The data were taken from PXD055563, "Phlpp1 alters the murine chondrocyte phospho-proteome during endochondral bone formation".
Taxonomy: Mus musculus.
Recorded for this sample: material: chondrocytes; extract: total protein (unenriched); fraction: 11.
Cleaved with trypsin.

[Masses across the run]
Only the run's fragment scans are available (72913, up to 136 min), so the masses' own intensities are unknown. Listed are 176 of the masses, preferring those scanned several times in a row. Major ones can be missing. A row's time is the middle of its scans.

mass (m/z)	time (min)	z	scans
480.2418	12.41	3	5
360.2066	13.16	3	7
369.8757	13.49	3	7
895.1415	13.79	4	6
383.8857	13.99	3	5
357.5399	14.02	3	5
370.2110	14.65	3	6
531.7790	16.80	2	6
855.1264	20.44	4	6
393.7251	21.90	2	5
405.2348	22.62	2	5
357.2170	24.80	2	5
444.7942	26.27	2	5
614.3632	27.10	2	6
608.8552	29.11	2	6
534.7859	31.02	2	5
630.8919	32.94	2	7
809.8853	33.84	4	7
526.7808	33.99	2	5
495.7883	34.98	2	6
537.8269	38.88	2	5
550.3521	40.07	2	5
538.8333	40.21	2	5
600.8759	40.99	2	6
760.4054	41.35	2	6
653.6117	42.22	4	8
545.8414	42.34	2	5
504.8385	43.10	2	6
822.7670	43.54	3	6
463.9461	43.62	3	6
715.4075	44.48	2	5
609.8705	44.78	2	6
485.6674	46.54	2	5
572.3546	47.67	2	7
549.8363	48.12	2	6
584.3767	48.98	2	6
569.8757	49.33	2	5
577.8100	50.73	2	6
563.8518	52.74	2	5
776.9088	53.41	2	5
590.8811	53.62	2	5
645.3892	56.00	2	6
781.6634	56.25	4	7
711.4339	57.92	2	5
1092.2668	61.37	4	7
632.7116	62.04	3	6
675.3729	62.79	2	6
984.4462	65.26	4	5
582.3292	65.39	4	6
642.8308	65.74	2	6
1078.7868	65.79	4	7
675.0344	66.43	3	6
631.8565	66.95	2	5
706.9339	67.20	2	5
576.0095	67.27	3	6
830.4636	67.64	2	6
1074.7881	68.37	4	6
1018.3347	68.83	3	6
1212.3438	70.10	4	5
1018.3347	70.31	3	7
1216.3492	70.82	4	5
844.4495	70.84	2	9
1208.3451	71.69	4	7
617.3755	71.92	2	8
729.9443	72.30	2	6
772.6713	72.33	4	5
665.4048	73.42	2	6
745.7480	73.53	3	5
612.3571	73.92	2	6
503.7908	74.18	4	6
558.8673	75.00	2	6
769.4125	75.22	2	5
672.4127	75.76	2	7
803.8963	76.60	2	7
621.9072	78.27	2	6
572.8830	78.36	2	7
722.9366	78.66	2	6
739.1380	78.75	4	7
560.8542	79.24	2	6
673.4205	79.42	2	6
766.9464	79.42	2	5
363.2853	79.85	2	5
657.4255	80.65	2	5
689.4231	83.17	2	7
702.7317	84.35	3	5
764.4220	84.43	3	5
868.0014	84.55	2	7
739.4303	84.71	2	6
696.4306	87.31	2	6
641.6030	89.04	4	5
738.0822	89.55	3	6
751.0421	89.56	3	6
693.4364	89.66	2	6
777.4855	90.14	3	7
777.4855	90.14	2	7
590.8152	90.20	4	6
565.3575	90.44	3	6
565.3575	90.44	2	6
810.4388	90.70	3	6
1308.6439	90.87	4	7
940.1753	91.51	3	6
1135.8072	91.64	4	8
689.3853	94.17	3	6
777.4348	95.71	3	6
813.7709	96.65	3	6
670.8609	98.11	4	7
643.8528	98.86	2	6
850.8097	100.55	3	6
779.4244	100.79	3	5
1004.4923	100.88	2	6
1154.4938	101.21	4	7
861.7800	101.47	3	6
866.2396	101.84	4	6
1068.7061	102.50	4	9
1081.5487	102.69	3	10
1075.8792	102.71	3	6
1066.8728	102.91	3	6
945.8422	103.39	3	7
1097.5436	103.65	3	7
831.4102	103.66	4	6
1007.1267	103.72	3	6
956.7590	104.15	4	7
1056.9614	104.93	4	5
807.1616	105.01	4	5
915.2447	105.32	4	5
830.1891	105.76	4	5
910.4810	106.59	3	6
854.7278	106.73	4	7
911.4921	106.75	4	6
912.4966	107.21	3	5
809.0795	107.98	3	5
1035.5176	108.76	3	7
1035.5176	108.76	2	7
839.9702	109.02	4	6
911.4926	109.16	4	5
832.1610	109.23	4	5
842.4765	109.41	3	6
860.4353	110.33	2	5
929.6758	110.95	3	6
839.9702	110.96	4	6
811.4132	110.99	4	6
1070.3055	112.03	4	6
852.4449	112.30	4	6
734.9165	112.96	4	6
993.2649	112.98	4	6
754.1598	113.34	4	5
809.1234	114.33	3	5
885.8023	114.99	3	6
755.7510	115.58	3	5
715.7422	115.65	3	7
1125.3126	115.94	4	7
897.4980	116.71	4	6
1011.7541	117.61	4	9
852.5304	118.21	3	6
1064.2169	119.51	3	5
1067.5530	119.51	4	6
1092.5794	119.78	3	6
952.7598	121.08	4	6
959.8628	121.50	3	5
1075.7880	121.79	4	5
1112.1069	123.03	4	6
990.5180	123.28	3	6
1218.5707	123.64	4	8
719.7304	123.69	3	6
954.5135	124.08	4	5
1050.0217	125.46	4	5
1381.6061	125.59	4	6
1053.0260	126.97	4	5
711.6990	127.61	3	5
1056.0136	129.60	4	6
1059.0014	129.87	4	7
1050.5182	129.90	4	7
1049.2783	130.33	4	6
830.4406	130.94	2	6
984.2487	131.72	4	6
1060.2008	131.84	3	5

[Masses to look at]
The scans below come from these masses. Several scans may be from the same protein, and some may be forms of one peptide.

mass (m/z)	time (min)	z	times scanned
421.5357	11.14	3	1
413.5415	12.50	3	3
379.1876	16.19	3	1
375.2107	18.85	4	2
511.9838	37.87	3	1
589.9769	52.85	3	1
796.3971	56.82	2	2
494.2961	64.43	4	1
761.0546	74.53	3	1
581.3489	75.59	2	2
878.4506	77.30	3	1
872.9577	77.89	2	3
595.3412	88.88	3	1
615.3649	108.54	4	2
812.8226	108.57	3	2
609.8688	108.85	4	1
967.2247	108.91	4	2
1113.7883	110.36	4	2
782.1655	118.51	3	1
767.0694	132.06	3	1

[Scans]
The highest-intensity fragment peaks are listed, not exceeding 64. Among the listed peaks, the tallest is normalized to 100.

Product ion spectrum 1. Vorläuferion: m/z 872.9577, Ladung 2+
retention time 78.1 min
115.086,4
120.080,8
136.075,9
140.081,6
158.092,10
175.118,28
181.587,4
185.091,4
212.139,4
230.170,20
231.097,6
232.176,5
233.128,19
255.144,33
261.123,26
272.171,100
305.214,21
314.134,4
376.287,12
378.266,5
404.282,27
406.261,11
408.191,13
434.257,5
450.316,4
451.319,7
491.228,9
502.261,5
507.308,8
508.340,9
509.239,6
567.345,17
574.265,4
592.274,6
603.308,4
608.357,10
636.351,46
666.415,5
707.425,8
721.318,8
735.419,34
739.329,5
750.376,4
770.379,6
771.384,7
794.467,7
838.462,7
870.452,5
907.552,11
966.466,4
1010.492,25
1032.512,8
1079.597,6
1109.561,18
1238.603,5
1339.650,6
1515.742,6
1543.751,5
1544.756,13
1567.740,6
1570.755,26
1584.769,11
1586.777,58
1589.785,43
Identified fragments: 175.118 is y1 +R, 272.171 is y2 +P, 502.261 is y4 +TE, 603.308 is y5 +T, 750.376 is y6 +F, 1010.492 is y8 +PY, 1109.561 is y9 +V, 1238.603 is y10 +E, 1339.650 is y11 +T, 406.261 is b1 +(tmtpro)-T, 507.308 is b2 +T, 636.351 is b3 +E, 735.419 is b4 +V, 158.092 is y1-17, 255.144 is y2-17, 378.266 is a1, 608.357 is a3, 707.425 is a4, 231.097 is internal TE, 233.128 is internal PY-28, 261.123 is internal PY, 408.191 is internal PYF, 509.239 is internal PYFT, 739.329 is internal PYFTTE, 120.080 is immonium F, 136.075 is immonium Y, 305.214 is whole tag
First choice: (tmtpro)-TTEVPYFTTEPR, probability 99%
From: Aggrecan core protein (Acan, Q61282)

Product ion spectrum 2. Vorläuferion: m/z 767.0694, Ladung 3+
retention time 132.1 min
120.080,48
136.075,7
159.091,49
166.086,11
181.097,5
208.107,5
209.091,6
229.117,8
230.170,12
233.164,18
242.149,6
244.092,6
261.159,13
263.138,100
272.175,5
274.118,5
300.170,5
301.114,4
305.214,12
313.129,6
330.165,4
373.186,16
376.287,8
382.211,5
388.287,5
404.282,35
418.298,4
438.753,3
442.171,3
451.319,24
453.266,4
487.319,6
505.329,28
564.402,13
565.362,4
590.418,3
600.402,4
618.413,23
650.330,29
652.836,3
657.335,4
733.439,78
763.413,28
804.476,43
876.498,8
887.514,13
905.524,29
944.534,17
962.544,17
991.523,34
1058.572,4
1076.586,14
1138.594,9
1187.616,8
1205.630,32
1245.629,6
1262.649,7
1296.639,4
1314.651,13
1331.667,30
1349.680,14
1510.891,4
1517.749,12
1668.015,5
Identified fragments: 166.086 is y1 +F, 263.138 is y2 +P, 404.282 is b1 +(tmtpro)-V, 505.329 is b2 +T, 618.413 is b3 +L, 733.439 is b4 +D, 804.476 is b5 +A, 905.524 is b6 +T, 962.544 is b7 +G, 1076.586 is b8 +N, 1205.630 is b9 +E, 1262.649 is b10 +G, 1349.680 is b11 +S, 373.186 is y3-18, 487.319 is b2-18, 600.402 is b3-18, 887.514 is b6-18, 944.534 is b7-18, 1058.572 is b8-18, 1187.616 is b9-18, 1245.629 is b10-17, 1331.667 is b11-18, 1517.749 is b12-18, 376.287 is a1, 590.418 is a3, 229.117 is internal LD, 233.164 is internal LF-28, 242.149 is internal IQ, 244.092 is internal NE, 261.159 is internal LF, 272.175 is internal WL-28, 274.118 is internal SW, 300.170 is internal WL, 301.114 is internal GNE, 330.165 is internal TLD, 120.080 is immonium F, 159.091 is immonium W, 305.214 is whole tag
First choice: (tmtpro)-VTLDATGNEGSWLFIQPF, probability 99%
From: Inositol 1,4,5-trisphosphate-gated calcium channel ITPR3 (Itpr3, P70227)

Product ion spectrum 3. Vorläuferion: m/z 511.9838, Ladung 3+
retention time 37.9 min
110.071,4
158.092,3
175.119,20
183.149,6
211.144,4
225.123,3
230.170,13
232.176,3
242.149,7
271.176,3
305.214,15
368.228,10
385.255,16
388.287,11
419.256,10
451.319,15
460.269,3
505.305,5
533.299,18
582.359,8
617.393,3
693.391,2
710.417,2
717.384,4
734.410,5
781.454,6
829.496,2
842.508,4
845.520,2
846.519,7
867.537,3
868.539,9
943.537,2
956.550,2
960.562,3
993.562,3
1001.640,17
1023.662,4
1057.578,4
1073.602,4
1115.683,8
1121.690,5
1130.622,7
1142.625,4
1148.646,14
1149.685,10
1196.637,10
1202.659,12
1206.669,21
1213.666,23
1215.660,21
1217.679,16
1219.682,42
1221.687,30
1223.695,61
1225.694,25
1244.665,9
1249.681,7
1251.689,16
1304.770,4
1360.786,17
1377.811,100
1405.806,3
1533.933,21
Identified fragments: 175.119 is y1 +R, 385.255 is y3 +PL, 1001.640 is y6 +PSK(tmtpro), 1115.683 is y7 +N, 419.256 is b1 +(tmtpro)-N, 533.299 is b2 +N, 717.384 is b4 +PS, 1149.685 is b5 +K(tmtpro), 158.092 is y1-17, 271.176 is y2-17, 368.228 is y3-17, 505.305 is a2, 1121.690 is a5, 1533.933 is prec, 305.214 is whole tag
First choice: (tmtpro)-NNPSK(tmtpro)PLR, probability 99%
From: WD repeat-containing protein 1 (Wdr1, O88342)

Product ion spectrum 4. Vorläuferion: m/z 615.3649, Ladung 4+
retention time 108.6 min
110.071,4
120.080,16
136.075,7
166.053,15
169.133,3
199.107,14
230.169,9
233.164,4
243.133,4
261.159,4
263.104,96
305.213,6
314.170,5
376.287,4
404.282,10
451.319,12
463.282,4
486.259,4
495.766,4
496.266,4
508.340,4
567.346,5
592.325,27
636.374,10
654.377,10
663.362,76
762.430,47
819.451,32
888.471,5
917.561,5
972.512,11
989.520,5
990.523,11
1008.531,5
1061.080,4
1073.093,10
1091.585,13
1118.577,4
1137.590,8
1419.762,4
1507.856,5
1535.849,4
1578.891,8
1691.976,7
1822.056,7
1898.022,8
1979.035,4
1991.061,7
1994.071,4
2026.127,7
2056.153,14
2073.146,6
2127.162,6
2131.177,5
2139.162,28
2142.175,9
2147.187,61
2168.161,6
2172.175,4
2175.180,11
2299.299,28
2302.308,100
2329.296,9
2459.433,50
Identified fragments: 451.319 is y1 +K(tmtpro), 508.340 is y2 +G, 1507.856 is y8, 1578.891 is y9 +A, 1691.976 is y10 +L, 404.282 is b1 +(tmtpro)-V, 567.346 is b2 +Y, 654.377 is b3 +S, 1822.056 is b11, 376.287 is a1, 136.075 is immonium Y, 305.213 is whole tag
First choice: (tmtpro)-VYSILASTLK(tmtpro)DEGK(tmtpro) with a sodium ion in place of a proton (+21.982 Da); the site is not settled, probability 40%
From: WD repeat-containing protein 1 (Wdr1, O88342), if the peptide is right

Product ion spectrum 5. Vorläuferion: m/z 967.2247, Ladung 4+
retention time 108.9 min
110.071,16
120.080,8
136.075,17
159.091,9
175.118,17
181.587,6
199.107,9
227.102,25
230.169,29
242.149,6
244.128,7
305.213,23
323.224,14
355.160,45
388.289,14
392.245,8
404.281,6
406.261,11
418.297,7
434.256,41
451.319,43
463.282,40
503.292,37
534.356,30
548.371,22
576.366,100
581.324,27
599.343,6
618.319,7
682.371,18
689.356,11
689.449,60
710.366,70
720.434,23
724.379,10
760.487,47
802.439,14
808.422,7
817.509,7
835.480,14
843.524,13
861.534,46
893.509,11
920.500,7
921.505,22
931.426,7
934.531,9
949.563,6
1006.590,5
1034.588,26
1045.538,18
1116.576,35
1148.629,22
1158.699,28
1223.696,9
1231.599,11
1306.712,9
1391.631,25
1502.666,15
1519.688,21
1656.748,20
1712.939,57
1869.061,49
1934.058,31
Identified fragments: 175.118 is y1 +R, 503.292 is y4 +QTV, 618.319 is y5 +D, 689.356 is y6 +A, 802.439 is y7 +L, 1045.538 is y9 +GW, 1116.576 is y10 +A, 1231.599 is y11 +D, 1391.631 is y12 +C(cam), 1519.688 is y13 +Q, 1656.748 is y14 +H, 392.245 is b1 +(tmtpro)-S, 463.282 is b2 +A, 576.366 is b3 +I, 689.449 is b4 +I, 760.487 is b5 +A, 861.534 is b6 +T, 1502.666 is y13-17, 843.524 is b6-18, 548.371 is a3, 199.107 is internal TP, 227.102 is internal PE, 242.149 is internal QL, 355.160 is internal PEQ, 110.071 is immonium H, 120.080 is immonium F, 136.075 is immonium Y, 159.091 is immonium W, 305.213 is whole tag
First choice: (tmtpro)-SAIIATPEQLQAAYEDGFHQC(cam)DAGWLADQTVR, probability 99%
From: Aggrecan core protein (Acan, Q61282)

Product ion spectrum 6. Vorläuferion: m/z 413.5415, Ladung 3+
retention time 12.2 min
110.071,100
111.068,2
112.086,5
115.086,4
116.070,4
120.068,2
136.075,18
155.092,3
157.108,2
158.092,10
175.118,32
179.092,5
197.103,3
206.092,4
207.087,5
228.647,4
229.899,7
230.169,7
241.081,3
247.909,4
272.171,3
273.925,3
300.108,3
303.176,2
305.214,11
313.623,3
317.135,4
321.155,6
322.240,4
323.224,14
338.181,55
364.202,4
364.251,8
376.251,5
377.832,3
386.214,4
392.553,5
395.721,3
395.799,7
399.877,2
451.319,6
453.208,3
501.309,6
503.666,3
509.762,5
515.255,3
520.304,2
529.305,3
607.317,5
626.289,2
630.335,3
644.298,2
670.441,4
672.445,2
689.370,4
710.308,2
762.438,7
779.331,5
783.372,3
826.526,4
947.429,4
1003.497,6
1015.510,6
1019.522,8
Identified fragments: 175.118 is y1 +R, 338.181 is y2 +Y, 453.208 is y3 +D, 710.308 is y5 +QE, 529.305 is b2 +(tmtpro)-HS, 157.108 is y1-18, 158.092 is y1-17, 321.155 is y2-17, 779.331 is y6-18, 501.309 is a2, 110.071 is immonium H, 112.086 is immonium R-17, 136.075 is immonium Y, 305.214 is whole tag
First choice: (tmtpro)-HSQEDYR, probability 90%
From: Inositol 1,4,5-trisphosphate-gated calcium channel ITPR3 (Itpr3, P70227)

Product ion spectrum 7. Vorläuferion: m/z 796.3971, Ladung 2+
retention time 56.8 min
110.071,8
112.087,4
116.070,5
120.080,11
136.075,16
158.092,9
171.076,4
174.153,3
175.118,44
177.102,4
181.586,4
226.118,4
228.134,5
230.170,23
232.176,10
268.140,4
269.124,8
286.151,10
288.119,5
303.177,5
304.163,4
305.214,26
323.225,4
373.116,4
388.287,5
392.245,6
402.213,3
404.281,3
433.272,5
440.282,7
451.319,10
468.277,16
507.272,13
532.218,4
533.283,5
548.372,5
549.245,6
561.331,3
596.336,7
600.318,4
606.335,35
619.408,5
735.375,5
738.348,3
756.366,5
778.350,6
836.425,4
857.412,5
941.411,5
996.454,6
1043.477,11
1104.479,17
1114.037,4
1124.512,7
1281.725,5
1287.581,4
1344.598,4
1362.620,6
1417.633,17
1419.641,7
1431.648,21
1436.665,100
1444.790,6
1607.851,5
Identified fragments: 175.118 is y1 +R, 303.177 is y2 +Q, 606.335 is y5 +GFV, 735.375 is y6 +E, 836.425 is y7 +T, 996.454 is y8 +C(cam), 1124.512 is y9 +Q, 468.277 is b1 +(tmtpro)-Y, 596.336 is b2 +Q, 756.366 is b3 +C(cam), 857.412 is b4 +T, 1043.477 is b6 +EG, 158.092 is y1-17, 286.151 is y2-17, 738.348 is b3-18, 440.282 is a1, 288.119 is internal TEG, 112.087 is immonium R-17, 120.080 is immonium F, 136.075 is immonium Y, 305.214 is whole tag
First choice: (tmtpro)-YQC(cam)TEGFVQR, probability 99%
From: Aggrecan core protein (Acan, Q61282)
Apparently also in the isolation window: (tmtpro)-SDVNK(tmtpro)EYYTQNMER, 3+, precursor 795.74. Ions: 304.163 is y2, 507.272 is b2, 549.245 is y4, 778.350 is y6, 941.411 is y7, 1104.479 is y8, 1281.725 is b6, 1444.790 is b7, 1607.851 is b8

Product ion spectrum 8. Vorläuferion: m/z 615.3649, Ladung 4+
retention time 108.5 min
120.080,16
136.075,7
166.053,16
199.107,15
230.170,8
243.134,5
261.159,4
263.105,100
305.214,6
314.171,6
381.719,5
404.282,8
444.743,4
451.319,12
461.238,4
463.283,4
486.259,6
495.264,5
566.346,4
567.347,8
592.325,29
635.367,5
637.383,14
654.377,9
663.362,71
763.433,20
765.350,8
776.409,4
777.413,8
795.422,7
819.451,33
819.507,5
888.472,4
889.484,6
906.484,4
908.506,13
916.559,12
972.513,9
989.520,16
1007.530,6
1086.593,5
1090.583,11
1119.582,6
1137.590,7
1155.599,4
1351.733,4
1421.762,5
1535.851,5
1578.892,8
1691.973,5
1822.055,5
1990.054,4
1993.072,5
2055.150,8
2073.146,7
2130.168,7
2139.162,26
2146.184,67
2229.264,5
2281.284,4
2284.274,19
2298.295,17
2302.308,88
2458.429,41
Identified fragments: 451.319 is y1 +K(tmtpro), 637.383 is y3 +EG, 1578.892 is y9, 1691.973 is y10 +L, 2055.150 is y13 +YSI, 404.282 is b1 +(tmtpro)-V, 567.347 is b2 +Y, 654.377 is b3 +S, 1822.055 is b11, 2458.429 is prec, 136.075 is immonium Y, 305.214 is whole tag
First choice: (tmtpro)-VYSILASTLK(tmtpro)DEGK(tmtpro), carrying a sodium ion in place of a proton (+21.982 Da) at an undetermined site, probability 40%
From: WD repeat-containing protein 1 (Wdr1, O88342), if the peptide is right

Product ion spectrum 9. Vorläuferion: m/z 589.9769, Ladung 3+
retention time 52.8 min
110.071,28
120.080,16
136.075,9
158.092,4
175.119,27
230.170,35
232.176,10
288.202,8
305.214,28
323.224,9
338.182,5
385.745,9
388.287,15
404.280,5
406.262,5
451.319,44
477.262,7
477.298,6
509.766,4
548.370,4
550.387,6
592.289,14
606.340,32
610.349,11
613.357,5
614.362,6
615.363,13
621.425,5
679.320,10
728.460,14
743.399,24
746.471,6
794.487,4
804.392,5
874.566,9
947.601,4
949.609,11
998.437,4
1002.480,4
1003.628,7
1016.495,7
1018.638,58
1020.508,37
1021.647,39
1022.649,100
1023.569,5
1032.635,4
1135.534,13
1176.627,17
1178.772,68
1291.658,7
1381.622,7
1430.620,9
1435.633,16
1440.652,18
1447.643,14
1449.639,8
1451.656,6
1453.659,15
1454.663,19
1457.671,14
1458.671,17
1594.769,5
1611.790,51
Identified fragments: 175.119 is y1 +R, 338.182 is y2 +Y, 385.745 is y3(2+) +K(tmtpro), 1176.627 is y7, 1291.658 is y8 +D, 477.262 is b2 +(tmtpro)-GD, 592.289 is b3 +D, 679.320 is b4 +S, 998.437 is b7 +FGD, 158.092 is y1-17, 120.080 is immonium F, 136.075 is immonium Y, 305.214 is whole tag
First choice: (tmtpro)-GDDSFGDK(tmtpro)YR, probability 90%
From: Eukaryotic translation initiation factor 4B (Eif4b, Q8BGD9)

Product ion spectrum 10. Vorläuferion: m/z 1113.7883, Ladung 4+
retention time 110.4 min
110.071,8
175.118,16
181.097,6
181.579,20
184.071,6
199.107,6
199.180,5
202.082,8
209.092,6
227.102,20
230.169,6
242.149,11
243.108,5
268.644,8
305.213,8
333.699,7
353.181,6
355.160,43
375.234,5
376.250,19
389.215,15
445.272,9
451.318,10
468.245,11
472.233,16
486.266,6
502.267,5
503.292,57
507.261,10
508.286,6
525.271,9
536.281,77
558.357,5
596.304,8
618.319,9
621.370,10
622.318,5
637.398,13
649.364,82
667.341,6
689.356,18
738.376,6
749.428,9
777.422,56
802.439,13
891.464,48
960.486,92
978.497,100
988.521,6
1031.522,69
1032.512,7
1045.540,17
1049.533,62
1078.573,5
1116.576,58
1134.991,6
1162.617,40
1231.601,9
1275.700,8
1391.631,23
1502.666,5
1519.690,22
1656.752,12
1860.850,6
Relative to scan 5, this peptide measures about 586.25 Da heavier. The peaks in common include scan 5's y6, y7, y9, y10, y11, y12, y13 and y14. Shifted by that mass: scan 5's b1 to 978.497 (b6 here), b2 to 1049.533 (b7 here), b3 to 1162.617 (b8 here), b4 to 1275.700 (b9 here).
Identified fragments: 175.118 is y1 +R, 375.234 is y3 +TV, 503.292 is y4 +Q, 618.319 is y5 +D, 689.356 is y6 +A, 802.439 is y7 +L, 988.521 is y8 +W, 1045.540 is y9 +G, 1116.576 is y10 +A, 1231.601 is y11 +D, 1391.631 is y12 +C(cam), 1519.690 is y13 +Q, 1656.752 is y14 +H, 1860.850 is y16 +GF, 376.250 is b1 +(tmtpro)-A, 536.281 is b2 +C(cam), 649.364 is b3 +L, 777.422 is b4 +Q, 891.464 is b5 +N, 978.497 is b6 +S, 1049.533 is b7 +A, 1162.617 is b8 +I, 1275.700 is b9 +I, 486.266 is y4-17, 1502.666 is y13-17, 960.486 is b6-18, 1031.522 is b7-18, 1032.512 is b7-17, 508.286 is a2, 621.370 is a3, 749.428 is a4, 181.097 is internal TP-18, 184.071 is internal NS-18, 199.107 is internal TP, 202.082 is internal NS, 209.092 is internal PE-18, 227.102 is internal PE, 242.149 is internal LQ, 243.108 is internal QN, 355.160 is internal PEQ, 468.245 is internal PEQL, 596.304 is internal PEQLQ, 667.341 is internal PEQLQA, 110.071 is immonium H, 305.213 is whole tag
First choice: (tmtpro)-AC(cam)LQNSAIIATPEQLQAAYEDGFHQC(cam)DAGWLADQTVR, probability 99%
From: Aggrecan core protein (Acan, Q61282)

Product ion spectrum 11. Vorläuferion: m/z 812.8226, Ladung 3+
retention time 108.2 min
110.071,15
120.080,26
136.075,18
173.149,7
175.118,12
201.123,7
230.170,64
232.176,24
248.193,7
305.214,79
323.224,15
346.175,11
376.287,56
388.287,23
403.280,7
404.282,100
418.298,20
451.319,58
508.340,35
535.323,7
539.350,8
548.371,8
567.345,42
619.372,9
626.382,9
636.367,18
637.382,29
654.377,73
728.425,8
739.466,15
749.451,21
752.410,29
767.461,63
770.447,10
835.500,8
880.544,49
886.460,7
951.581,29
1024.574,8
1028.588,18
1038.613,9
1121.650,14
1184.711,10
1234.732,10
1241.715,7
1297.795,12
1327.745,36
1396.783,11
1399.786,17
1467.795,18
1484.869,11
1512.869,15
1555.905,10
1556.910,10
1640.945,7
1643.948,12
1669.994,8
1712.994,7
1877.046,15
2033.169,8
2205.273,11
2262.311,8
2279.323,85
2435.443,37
Identified fragments: 451.319 is y1 +K(tmtpro), 508.340 is y2 +G, 637.382 is y3 +E, 752.410 is y4 +D, 1184.711 is y5 +K(tmtpro), 1297.795 is y6 +L, 1556.910 is y9 +AST, 1669.994 is y10 +L, 835.500 is y10(2+), 2033.169 is y13 +YSI, 404.282 is b1 +(tmtpro)-V, 567.345 is b2 +Y, 654.377 is b3 +S, 767.461 is b4 +I, 880.544 is b5 +L, 951.581 is b6 +A, 1038.613 is b7 +S, 619.372 is y3-18, 770.447 is y9-17(2+), 636.367 is b3-18, 749.451 is b4-18, 1121.650 is b8-18, 1234.732 is b9-18, 376.287 is a1, 539.350 is a2, 626.382 is a3, 739.466 is a4, 201.123 is internal SI, 136.075 is immonium Y, 305.214 is whole tag
First choice: (tmtpro)-VYSILASTLK(tmtpro)DEGK(tmtpro), probability 99%
From: WD repeat-containing protein 1 (Wdr1, O88342)

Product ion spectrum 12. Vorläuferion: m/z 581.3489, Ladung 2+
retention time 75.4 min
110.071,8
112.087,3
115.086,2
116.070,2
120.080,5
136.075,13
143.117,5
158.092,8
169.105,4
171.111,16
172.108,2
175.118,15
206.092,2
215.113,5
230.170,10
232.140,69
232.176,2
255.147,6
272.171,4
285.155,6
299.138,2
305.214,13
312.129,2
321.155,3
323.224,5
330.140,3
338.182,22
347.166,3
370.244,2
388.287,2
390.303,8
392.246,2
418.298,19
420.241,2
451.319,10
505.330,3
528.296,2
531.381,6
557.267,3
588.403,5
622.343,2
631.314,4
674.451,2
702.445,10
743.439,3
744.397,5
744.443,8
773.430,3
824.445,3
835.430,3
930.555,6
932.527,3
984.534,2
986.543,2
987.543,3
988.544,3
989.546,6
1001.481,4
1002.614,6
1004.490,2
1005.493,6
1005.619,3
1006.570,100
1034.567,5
Identified fragments: 175.118 is y1 +R, 232.140 is y2 +G, 347.166 is y3 +D, 631.314 is y6 +GNI, 744.397 is y7 +L, 418.298 is b1 +(tmtpro)-L, 531.381 is b2 +L, 588.403 is b3 +G, 702.445 is b4 +N, 930.555 is b6 +ID, 158.092 is y1-17, 215.113 is y2-17, 330.140 is y3-17, 557.267 is y5-17, 390.303 is a1, 674.451 is a4, 285.155 is internal LGN, 112.087 is immonium R-17, 305.214 is whole tag
First choice: (tmtpro)-LLGNIDGR, probability 99%
From: Acetyl-coenzyme A transporter 1 (Slc33a1, Q99J27)

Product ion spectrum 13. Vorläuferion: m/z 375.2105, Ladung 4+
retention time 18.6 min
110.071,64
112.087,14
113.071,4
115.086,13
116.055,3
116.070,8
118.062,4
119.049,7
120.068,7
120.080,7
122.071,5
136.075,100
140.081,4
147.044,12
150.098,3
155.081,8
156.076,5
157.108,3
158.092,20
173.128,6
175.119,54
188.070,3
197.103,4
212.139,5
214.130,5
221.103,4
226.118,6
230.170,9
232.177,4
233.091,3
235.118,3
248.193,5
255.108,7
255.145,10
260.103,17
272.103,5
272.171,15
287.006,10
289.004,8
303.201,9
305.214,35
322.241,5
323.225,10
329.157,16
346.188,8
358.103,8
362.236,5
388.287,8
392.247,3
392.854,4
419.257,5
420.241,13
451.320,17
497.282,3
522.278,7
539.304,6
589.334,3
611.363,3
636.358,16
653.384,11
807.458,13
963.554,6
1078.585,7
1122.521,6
Identified fragments: 175.119 is y1 +R, 272.171 is y2 +P, 653.384 is y5 +PQR, 807.458 is y7 +GP, 963.554 is y8 +R, 1078.585 is y9 +D, 420.241 is b1 +(tmtpro)-D, 346.188 is b3(2+) +DR, 157.108 is y1-18, 158.092 is y1-17, 255.145 is y2-17, 539.304 is y4-17, 636.358 is y5-17, 392.247 is a1, 329.157 is internal DRG, 112.087 is immonium R-17, 305.214 is whole tag
First choice: (tmtpro)-DDRGPPQRPR, probability 99%
From: Eukaryotic translation initiation factor 4B (Eif4b, Q8BGD9)

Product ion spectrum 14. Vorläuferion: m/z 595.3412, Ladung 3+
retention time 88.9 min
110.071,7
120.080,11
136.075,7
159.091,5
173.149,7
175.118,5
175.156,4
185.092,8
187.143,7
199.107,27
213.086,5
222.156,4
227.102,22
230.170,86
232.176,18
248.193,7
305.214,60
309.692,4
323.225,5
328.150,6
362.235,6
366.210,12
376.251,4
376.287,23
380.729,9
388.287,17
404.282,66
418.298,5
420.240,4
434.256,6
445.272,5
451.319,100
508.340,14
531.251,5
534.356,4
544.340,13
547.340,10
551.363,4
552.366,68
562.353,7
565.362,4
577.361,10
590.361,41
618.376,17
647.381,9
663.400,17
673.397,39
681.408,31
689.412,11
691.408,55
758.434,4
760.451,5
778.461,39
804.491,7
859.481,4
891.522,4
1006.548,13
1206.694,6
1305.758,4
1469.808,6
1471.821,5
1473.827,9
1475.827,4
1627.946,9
Identified fragments: 451.319 is y1 +K(tmtpro), 552.366 is y2 +T, 681.408 is y3 +E, 778.461 is y4 +P, 404.282 is b1 +(tmtpro)-V, 590.361 is b2 +W, 691.408 is b3 +T, 804.491 is b4 +L, 891.522 is b5 +S, 1006.548 is b6 +D, 534.356 is y2-18, 663.400 is y3-18, 760.451 is y4-18, 380.729 is y4-18(2+), 673.397 is b3-18, 376.287 is a1, 185.092 is internal DP-28, 199.107 is internal PE-28, 213.086 is internal DP, 227.102 is internal PE, 328.150 is internal PET, 159.091 is immonium W, 305.214 is whole tag
First choice: (tmtpro)-VWTLSDPETK(tmtpro), probability 99%
From: WD repeat-containing protein 1 (Wdr1, O88342)

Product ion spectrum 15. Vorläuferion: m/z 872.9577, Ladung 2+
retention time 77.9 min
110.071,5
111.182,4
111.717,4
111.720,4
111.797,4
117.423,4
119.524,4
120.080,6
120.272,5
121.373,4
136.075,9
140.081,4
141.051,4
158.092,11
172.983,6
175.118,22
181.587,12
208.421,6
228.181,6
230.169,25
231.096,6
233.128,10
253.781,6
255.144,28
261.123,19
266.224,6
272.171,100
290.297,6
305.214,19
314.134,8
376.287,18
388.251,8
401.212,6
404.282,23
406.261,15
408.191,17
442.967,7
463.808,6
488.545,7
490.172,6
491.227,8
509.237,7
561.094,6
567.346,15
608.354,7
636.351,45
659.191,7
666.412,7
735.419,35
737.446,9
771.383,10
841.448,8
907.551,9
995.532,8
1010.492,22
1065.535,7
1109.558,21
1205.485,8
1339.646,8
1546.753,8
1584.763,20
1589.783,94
The same precursor as scan 1 and at about the same time. Recurring here: that scan's b1, b3, b4, y1, y2, y8, y9 and y11.
Identified fragments: 175.118 is y1 +R, 272.171 is y2 +P, 401.212 is y3 +E, 1010.492 is y8, 1109.558 is y9 +V, 1339.646 is y11 +TE, 406.261 is b1 +(tmtpro)-T, 636.351 is b3 +TE, 735.419 is b4 +V, 995.532 is b6 +PY, 158.092 is y1-17, 255.144 is y2-17, 608.354 is a3, 231.096 is internal TE, 233.128 is internal PY-28, 261.123 is internal PY, 408.191 is internal PYF, 509.237 is internal PYFT, 120.080 is immonium F, 136.075 is immonium Y, 305.214 is whole tag
First choice: (tmtpro)-TTEVPYFTTEPR, probability 99%
From: Aggrecan core protein (Acan, Q61282)

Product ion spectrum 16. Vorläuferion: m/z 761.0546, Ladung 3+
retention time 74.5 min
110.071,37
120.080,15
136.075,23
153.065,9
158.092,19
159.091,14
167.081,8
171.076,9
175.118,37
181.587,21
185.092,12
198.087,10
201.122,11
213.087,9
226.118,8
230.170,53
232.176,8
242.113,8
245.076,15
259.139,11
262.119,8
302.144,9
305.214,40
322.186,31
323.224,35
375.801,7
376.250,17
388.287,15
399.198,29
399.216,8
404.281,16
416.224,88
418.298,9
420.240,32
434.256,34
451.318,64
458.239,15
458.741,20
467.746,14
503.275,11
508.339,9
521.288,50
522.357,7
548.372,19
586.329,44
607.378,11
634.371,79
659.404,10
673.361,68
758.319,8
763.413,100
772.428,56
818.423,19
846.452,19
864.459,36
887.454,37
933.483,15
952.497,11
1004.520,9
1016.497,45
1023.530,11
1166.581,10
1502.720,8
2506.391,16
Identified fragments: 175.118 is y1 +R, 416.224 is y4 +PSG, 586.329 is y6 +GL, 673.361 is y7 +S, 772.428 is y8 +V, 887.454 is y9 +D, 1016.497 is y10 +E, 434.256 is b1 +(tmtpro)-E, 521.288 is b2 +S, 634.371 is b3 +L, 763.413 is b4 +E, 864.459 is b5 +T, 1166.581 is b9, 158.092 is y1-17, 302.144 is y3-17, 399.198 is y4-17, 503.275 is b2-18, 846.452 is b5-18, 933.483 is b6-18, 1004.520 is b7-18, 167.081 is internal PS-18, 185.092 is internal PS, 201.122 is internal SL, 242.113 is internal PSG, 245.076 is internal ED, 305.214 is whole tag
First choice: (tmtpro)-ESLETSASGVEDVSGLPSGR, probability 99%
From: Aggrecan core protein (Acan, Q61282)

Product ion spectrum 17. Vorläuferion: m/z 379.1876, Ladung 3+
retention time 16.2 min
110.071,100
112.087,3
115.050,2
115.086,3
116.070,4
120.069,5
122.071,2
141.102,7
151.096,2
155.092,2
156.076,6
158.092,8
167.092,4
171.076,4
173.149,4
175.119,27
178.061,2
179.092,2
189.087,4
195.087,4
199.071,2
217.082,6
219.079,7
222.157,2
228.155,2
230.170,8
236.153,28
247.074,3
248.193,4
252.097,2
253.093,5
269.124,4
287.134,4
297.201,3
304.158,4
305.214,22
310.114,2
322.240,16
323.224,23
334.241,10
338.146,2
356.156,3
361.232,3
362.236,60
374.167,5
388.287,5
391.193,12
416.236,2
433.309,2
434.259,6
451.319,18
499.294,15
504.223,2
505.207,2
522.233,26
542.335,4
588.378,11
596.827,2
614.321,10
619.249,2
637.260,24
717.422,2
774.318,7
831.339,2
Identified fragments: 175.119 is y1 +R, 304.158 is y2 +E, 391.193 is y3 +S, 522.233 is y4 +M, 637.260 is y5 +D, 774.318 is y6 +H, 362.236 is b1 +(tmtpro)-G, 499.294 is b2 +H, 614.321 is b3 +D, 158.092 is y1-17, 287.134 is y2-17, 374.167 is y3-17, 504.223 is y4-18, 505.207 is y4-17, 619.249 is y5-18, 334.241 is a1, 189.087 is internal SE-28, 199.071 is internal SE-18, 217.082 is internal SE, 219.079 is internal MS, 247.074 is internal DM, 253.093 is internal HD, 110.071 is immonium H, 112.087 is immonium R-17, 305.214 is whole tag
First choice: (tmtpro)-GHDMSER, probability 99%
From: Inositol 1,4,5-trisphosphate-gated calcium channel ITPR3 (Itpr3, P70227)

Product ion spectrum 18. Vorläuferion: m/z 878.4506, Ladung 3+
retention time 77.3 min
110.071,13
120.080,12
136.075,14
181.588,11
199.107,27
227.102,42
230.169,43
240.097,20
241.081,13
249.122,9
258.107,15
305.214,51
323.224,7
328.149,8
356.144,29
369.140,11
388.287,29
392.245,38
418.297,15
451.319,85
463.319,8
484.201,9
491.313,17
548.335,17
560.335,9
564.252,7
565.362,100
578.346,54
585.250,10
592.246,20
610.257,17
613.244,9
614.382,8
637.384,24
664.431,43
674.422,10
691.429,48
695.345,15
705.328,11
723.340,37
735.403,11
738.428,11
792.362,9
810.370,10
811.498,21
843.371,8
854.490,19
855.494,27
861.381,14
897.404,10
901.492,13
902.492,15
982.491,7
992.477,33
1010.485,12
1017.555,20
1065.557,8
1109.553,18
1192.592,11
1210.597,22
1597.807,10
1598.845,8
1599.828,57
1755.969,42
Identified fragments: 451.319 is y1 +K(tmtpro), 565.362 is y2 +N, 664.431 is y3 +V, 811.498 is y4 +F, 258.107 is b2 +EQ, 610.257 is b5 +QSH, 723.340 is b6 +L, 810.370 is b7 +S, 897.404 is b8 +S, 1010.485 is b9 +I, 1109.553 is b10 +V, 1210.597 is b11 +T, 548.335 is y2-17, 240.097 is b2-18, 241.081 is b2-17, 369.140 is b3-17, 592.246 is b5-18, 705.328 is b6-18, 792.362 is b7-18, 992.477 is b9-18, 1192.592 is b11-18, 695.345 is a6, 982.491 is a9, 199.107 is internal TP, 227.102 is internal PE, 328.149 is internal TPE, 356.144 is internal PEE, 484.201 is internal PEEQ, 613.244 is internal PEEQE, 110.071 is immonium H, 120.080 is immonium F, 305.214 is whole tag
First choice: EQQSHLSSIVTPEEQEFVNK(tmtpro), probability 99%
From: Aggrecan core protein (Acan, Q61282)

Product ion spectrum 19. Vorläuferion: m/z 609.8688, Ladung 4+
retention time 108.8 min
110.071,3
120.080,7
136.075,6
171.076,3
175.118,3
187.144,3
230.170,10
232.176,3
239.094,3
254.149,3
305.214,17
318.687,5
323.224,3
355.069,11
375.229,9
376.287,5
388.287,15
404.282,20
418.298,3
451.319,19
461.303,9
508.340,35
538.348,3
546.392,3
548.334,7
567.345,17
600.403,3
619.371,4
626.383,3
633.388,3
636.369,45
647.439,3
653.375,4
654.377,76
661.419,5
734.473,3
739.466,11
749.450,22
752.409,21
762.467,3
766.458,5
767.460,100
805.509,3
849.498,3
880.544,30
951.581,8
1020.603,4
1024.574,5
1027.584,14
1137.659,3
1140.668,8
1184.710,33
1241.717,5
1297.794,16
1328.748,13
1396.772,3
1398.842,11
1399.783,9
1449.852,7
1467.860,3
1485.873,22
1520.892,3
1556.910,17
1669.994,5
The same neutral mass as scan 11, at another charge. The peaks in common include that scan's b6, y1, y2, y4, y5, y6, y9 and y10.
Identified fragments: 451.319 is y1 +K(tmtpro), 508.340 is y2 +G, 752.409 is y4 +DE, 1184.710 is y5 +K(tmtpro), 1297.794 is y6 +L, 1398.842 is y7 +T, 1485.873 is y8 +S, 1556.910 is y9 +A, 1669.994 is y10 +L, 404.282 is b1 +(tmtpro)-V, 567.345 is b2 +Y, 654.377 is b3 +S, 767.460 is b4 +I, 880.544 is b5 +L, 951.581 is b6 +A, 619.371 is y3-18, 1467.860 is y8-18, 636.369 is b3-18, 749.450 is b4-18, 1020.603 is b7-18, 376.287 is a1, 626.383 is a3, 739.466 is a4, 546.392 is internal LK(tmtpro), 548.334 is internal K(tmtpro)D, 647.439 is internal TLK(tmtpro), 661.419 is internal LK(tmtpro)D, 734.473 is internal STLK(tmtpro), 762.467 is internal TLK(tmtpro)D, 136.075 is immonium Y, 305.214 is whole tag
First choice: (tmtpro)-VYSILASTLK(tmtpro)DEGK(tmtpro), probability 99%
From: WD repeat-containing protein 1 (Wdr1, O88342)

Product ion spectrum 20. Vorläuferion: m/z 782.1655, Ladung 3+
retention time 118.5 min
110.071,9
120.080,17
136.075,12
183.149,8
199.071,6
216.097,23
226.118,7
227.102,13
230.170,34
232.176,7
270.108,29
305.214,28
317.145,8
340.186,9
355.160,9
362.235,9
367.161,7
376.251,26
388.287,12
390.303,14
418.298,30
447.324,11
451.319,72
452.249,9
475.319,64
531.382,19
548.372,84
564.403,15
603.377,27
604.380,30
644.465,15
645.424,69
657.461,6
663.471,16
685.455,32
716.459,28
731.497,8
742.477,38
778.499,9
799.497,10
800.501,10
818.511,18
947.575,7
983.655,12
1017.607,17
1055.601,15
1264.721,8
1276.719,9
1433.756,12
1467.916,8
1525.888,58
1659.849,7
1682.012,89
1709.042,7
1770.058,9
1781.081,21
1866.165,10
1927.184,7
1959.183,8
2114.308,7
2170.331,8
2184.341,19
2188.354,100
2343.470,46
Identified fragments: 451.319 is y1 +K(tmtpro), 564.403 is y2 +I, 663.471 is y3 +V, 778.499 is y4 +D, 1927.184 is y14, 418.298 is b1 +(tmtpro)-I, 531.382 is b2 +L, 644.465 is b3 +I, 731.497 is b4 +S, 1467.916 is b10, 1682.012 is b12 +VD, 1781.081 is b13 +V, 983.655 is b6-17, 390.303 is a1, 355.160 is internal PQE, 305.214 is whole tag
First choice: (tmtpro)-ILISLRPQELVDVIK(tmtpro), probability 99%
From: Inositol 1,4,5-trisphosphate-gated calcium channel ITPR3 (Itpr3, P70227)

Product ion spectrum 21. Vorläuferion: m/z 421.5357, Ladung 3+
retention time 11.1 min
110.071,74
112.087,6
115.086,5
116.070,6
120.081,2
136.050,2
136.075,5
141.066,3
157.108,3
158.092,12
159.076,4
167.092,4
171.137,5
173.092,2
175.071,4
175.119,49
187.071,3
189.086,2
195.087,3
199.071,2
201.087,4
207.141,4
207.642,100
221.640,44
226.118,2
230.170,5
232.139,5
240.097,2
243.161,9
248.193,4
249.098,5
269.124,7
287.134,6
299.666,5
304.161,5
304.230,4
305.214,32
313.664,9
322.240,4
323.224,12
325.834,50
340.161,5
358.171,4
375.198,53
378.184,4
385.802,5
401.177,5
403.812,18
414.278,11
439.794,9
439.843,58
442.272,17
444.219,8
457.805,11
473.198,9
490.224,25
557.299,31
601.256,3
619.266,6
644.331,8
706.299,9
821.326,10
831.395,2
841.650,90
Identified fragments: 175.119 is y1 +R, 304.161 is y2 +E, 375.198 is y3 +A, 490.224 is y4 +N(deam), 619.266 is y5 +E, 706.299 is y6 +S, 821.326 is y7 +D, 442.272 is b1 +(tmtpro)-H, 221.640 is b1(2+), 557.299 is b2 +D, 644.331 is b3 +S, 157.108 is y1-18, 158.092 is y1-17, 287.134 is y2-17, 358.171 is y3-17, 473.198 is y4-17, 601.256 is y5-18, 313.664 is b3-18(2+), 378.184 is b4-18(2+), 414.278 is a1, 159.076 is internal N(deam)A-28, 173.092 is internal AE-28, 187.071 is internal N(deam)A, 201.087 is internal AE, 110.071 is immonium H, 112.087 is immonium R-17, 305.214 is whole tag
First choice: (tmtpro)-HDSEN(deam)AER, probability 99%
From: Inositol 1,4,5-trisphosphate-gated calcium channel ITPR3 (Itpr3, P70227) (or a close relative)

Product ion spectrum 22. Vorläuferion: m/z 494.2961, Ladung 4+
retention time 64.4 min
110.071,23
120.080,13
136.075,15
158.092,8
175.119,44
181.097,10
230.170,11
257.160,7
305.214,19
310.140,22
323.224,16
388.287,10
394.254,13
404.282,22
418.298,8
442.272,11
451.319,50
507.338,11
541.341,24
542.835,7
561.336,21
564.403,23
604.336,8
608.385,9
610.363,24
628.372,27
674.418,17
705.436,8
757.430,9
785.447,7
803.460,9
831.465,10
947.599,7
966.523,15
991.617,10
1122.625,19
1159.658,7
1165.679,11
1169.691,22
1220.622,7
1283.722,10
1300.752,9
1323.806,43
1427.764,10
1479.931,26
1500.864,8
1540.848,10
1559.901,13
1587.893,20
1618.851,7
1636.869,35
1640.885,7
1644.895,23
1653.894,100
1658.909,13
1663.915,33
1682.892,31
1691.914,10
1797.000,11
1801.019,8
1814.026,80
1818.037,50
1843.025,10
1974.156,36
Identified fragments: 175.119 is y1 +R, 561.336 is y5, 674.418 is y6 +I, 803.460 is y7 +E, 966.523 is y8 +Y, 1122.625 is y9 +R, 1300.752 is b5, 1500.864 is b7 +IS, 1587.893 is b8 +S, 158.092 is y1-17, 257.160 is y2-17, 785.447 is y7-18, 1220.622 is y10-17, 991.617 is b3-17, 1283.722 is b5-17, 1559.901 is a8, 1974.156 is prec, 136.075 is immonium Y, 305.214 is whole tag
First choice: (tmtpro)-K(tmtpro)DRYEISSLVR, probability 99%
From: Aggrecan core protein (Acan, Q61282)

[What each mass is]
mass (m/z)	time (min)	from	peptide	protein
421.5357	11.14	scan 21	(tmtpro)-HDSEN(deam)AER	Itpr3 (or a close relative)
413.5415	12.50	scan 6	(tmtpro)-HSQEDYR	Itpr3
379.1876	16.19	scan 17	(tmtpro)-GHDMSER	Itpr3
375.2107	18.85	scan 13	(tmtpro)-DDRGPPQRPR	Eif4b
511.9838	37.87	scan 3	(tmtpro)-NNPSK(tmtpro)PLR	Wdr1
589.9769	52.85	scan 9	(tmtpro)-GDDSFGDK(tmtpro)YR	Eif4b
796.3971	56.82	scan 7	(tmtpro)-YQC(cam)TEGFVQR	Acan
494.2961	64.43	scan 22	(tmtpro)-K(tmtpro)DRYEISSLVR	Acan
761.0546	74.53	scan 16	(tmtpro)-ESLETSASGVEDVSGLPSGR	Acan
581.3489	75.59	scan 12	(tmtpro)-LLGNIDGR	Slc33a1
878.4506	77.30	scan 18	EQQSHLSSIVTPEEQEFVNK(tmtpro)	Acan
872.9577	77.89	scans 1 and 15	(tmtpro)-TTEVPYFTTEPR	Acan
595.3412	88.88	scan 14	(tmtpro)-VWTLSDPETK(tmtpro)	Wdr1
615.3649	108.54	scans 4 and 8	(tmtpro)-VYSILASTLK(tmtpro)DEGK(tmtpro), carrying a sodium ion in place of a proton (+21.982 Da) at an undetermined site (only a guess)	Wdr1, if the peptide is right
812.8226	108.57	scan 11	(tmtpro)-VYSILASTLK(tmtpro)DEGK(tmtpro)	Wdr1
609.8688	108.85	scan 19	(tmtpro)-VYSILASTLK(tmtpro)DEGK(tmtpro)	Wdr1
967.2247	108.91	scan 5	(tmtpro)-SAIIATPEQLQAAYEDGFHQC(cam)DAGWLADQTVR	Acan
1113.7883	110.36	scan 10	(tmtpro)-AC(cam)LQNSAIIATPEQLQAAYEDGFHQC(cam)DAGWLADQTVR	Acan
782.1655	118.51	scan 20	(tmtpro)-ILISLRPQELVDVIK(tmtpro)	Itpr3
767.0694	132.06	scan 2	(tmtpro)-VTLDATGNEGSWLFIQPF	Itpr3

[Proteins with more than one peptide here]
- Scans 1, 5, 7, 10, 15, 16, 18 and 22: 7 peptides of Aggrecan core protein (Acan, Q61282). These scans cover residues 174-210, 727-738, 1056-1075, 1952-1971 and 2065-2085 of its 2132 residues.
- Scans 2, 6, 17, 20 and 21: 5 peptides of Inositol 1,4,5-trisphosphate-gated calcium channel ITPR3 (Itpr3, P70227). These scans cover residues 150-167, 562-568, 1850-1856 and 2007-2029 of its 2670 residues. 1 of the peptides could also come from a close relative.
- Scans 3, 11, 14 and 19: 3 peptides of WD repeat-containing protein 1 (Wdr1, O88342). These scans cover residues 307-314, 471-484 and 558-567 of its 606 residues. Scans 4 and 8 may belong here too.
- Scans 9 and 13: 2 peptides of Eukaryotic translation initiation factor 4B (Eif4b, Q8BGD9). These scans cover residues 216-225 and 324-333 of its 611 residues.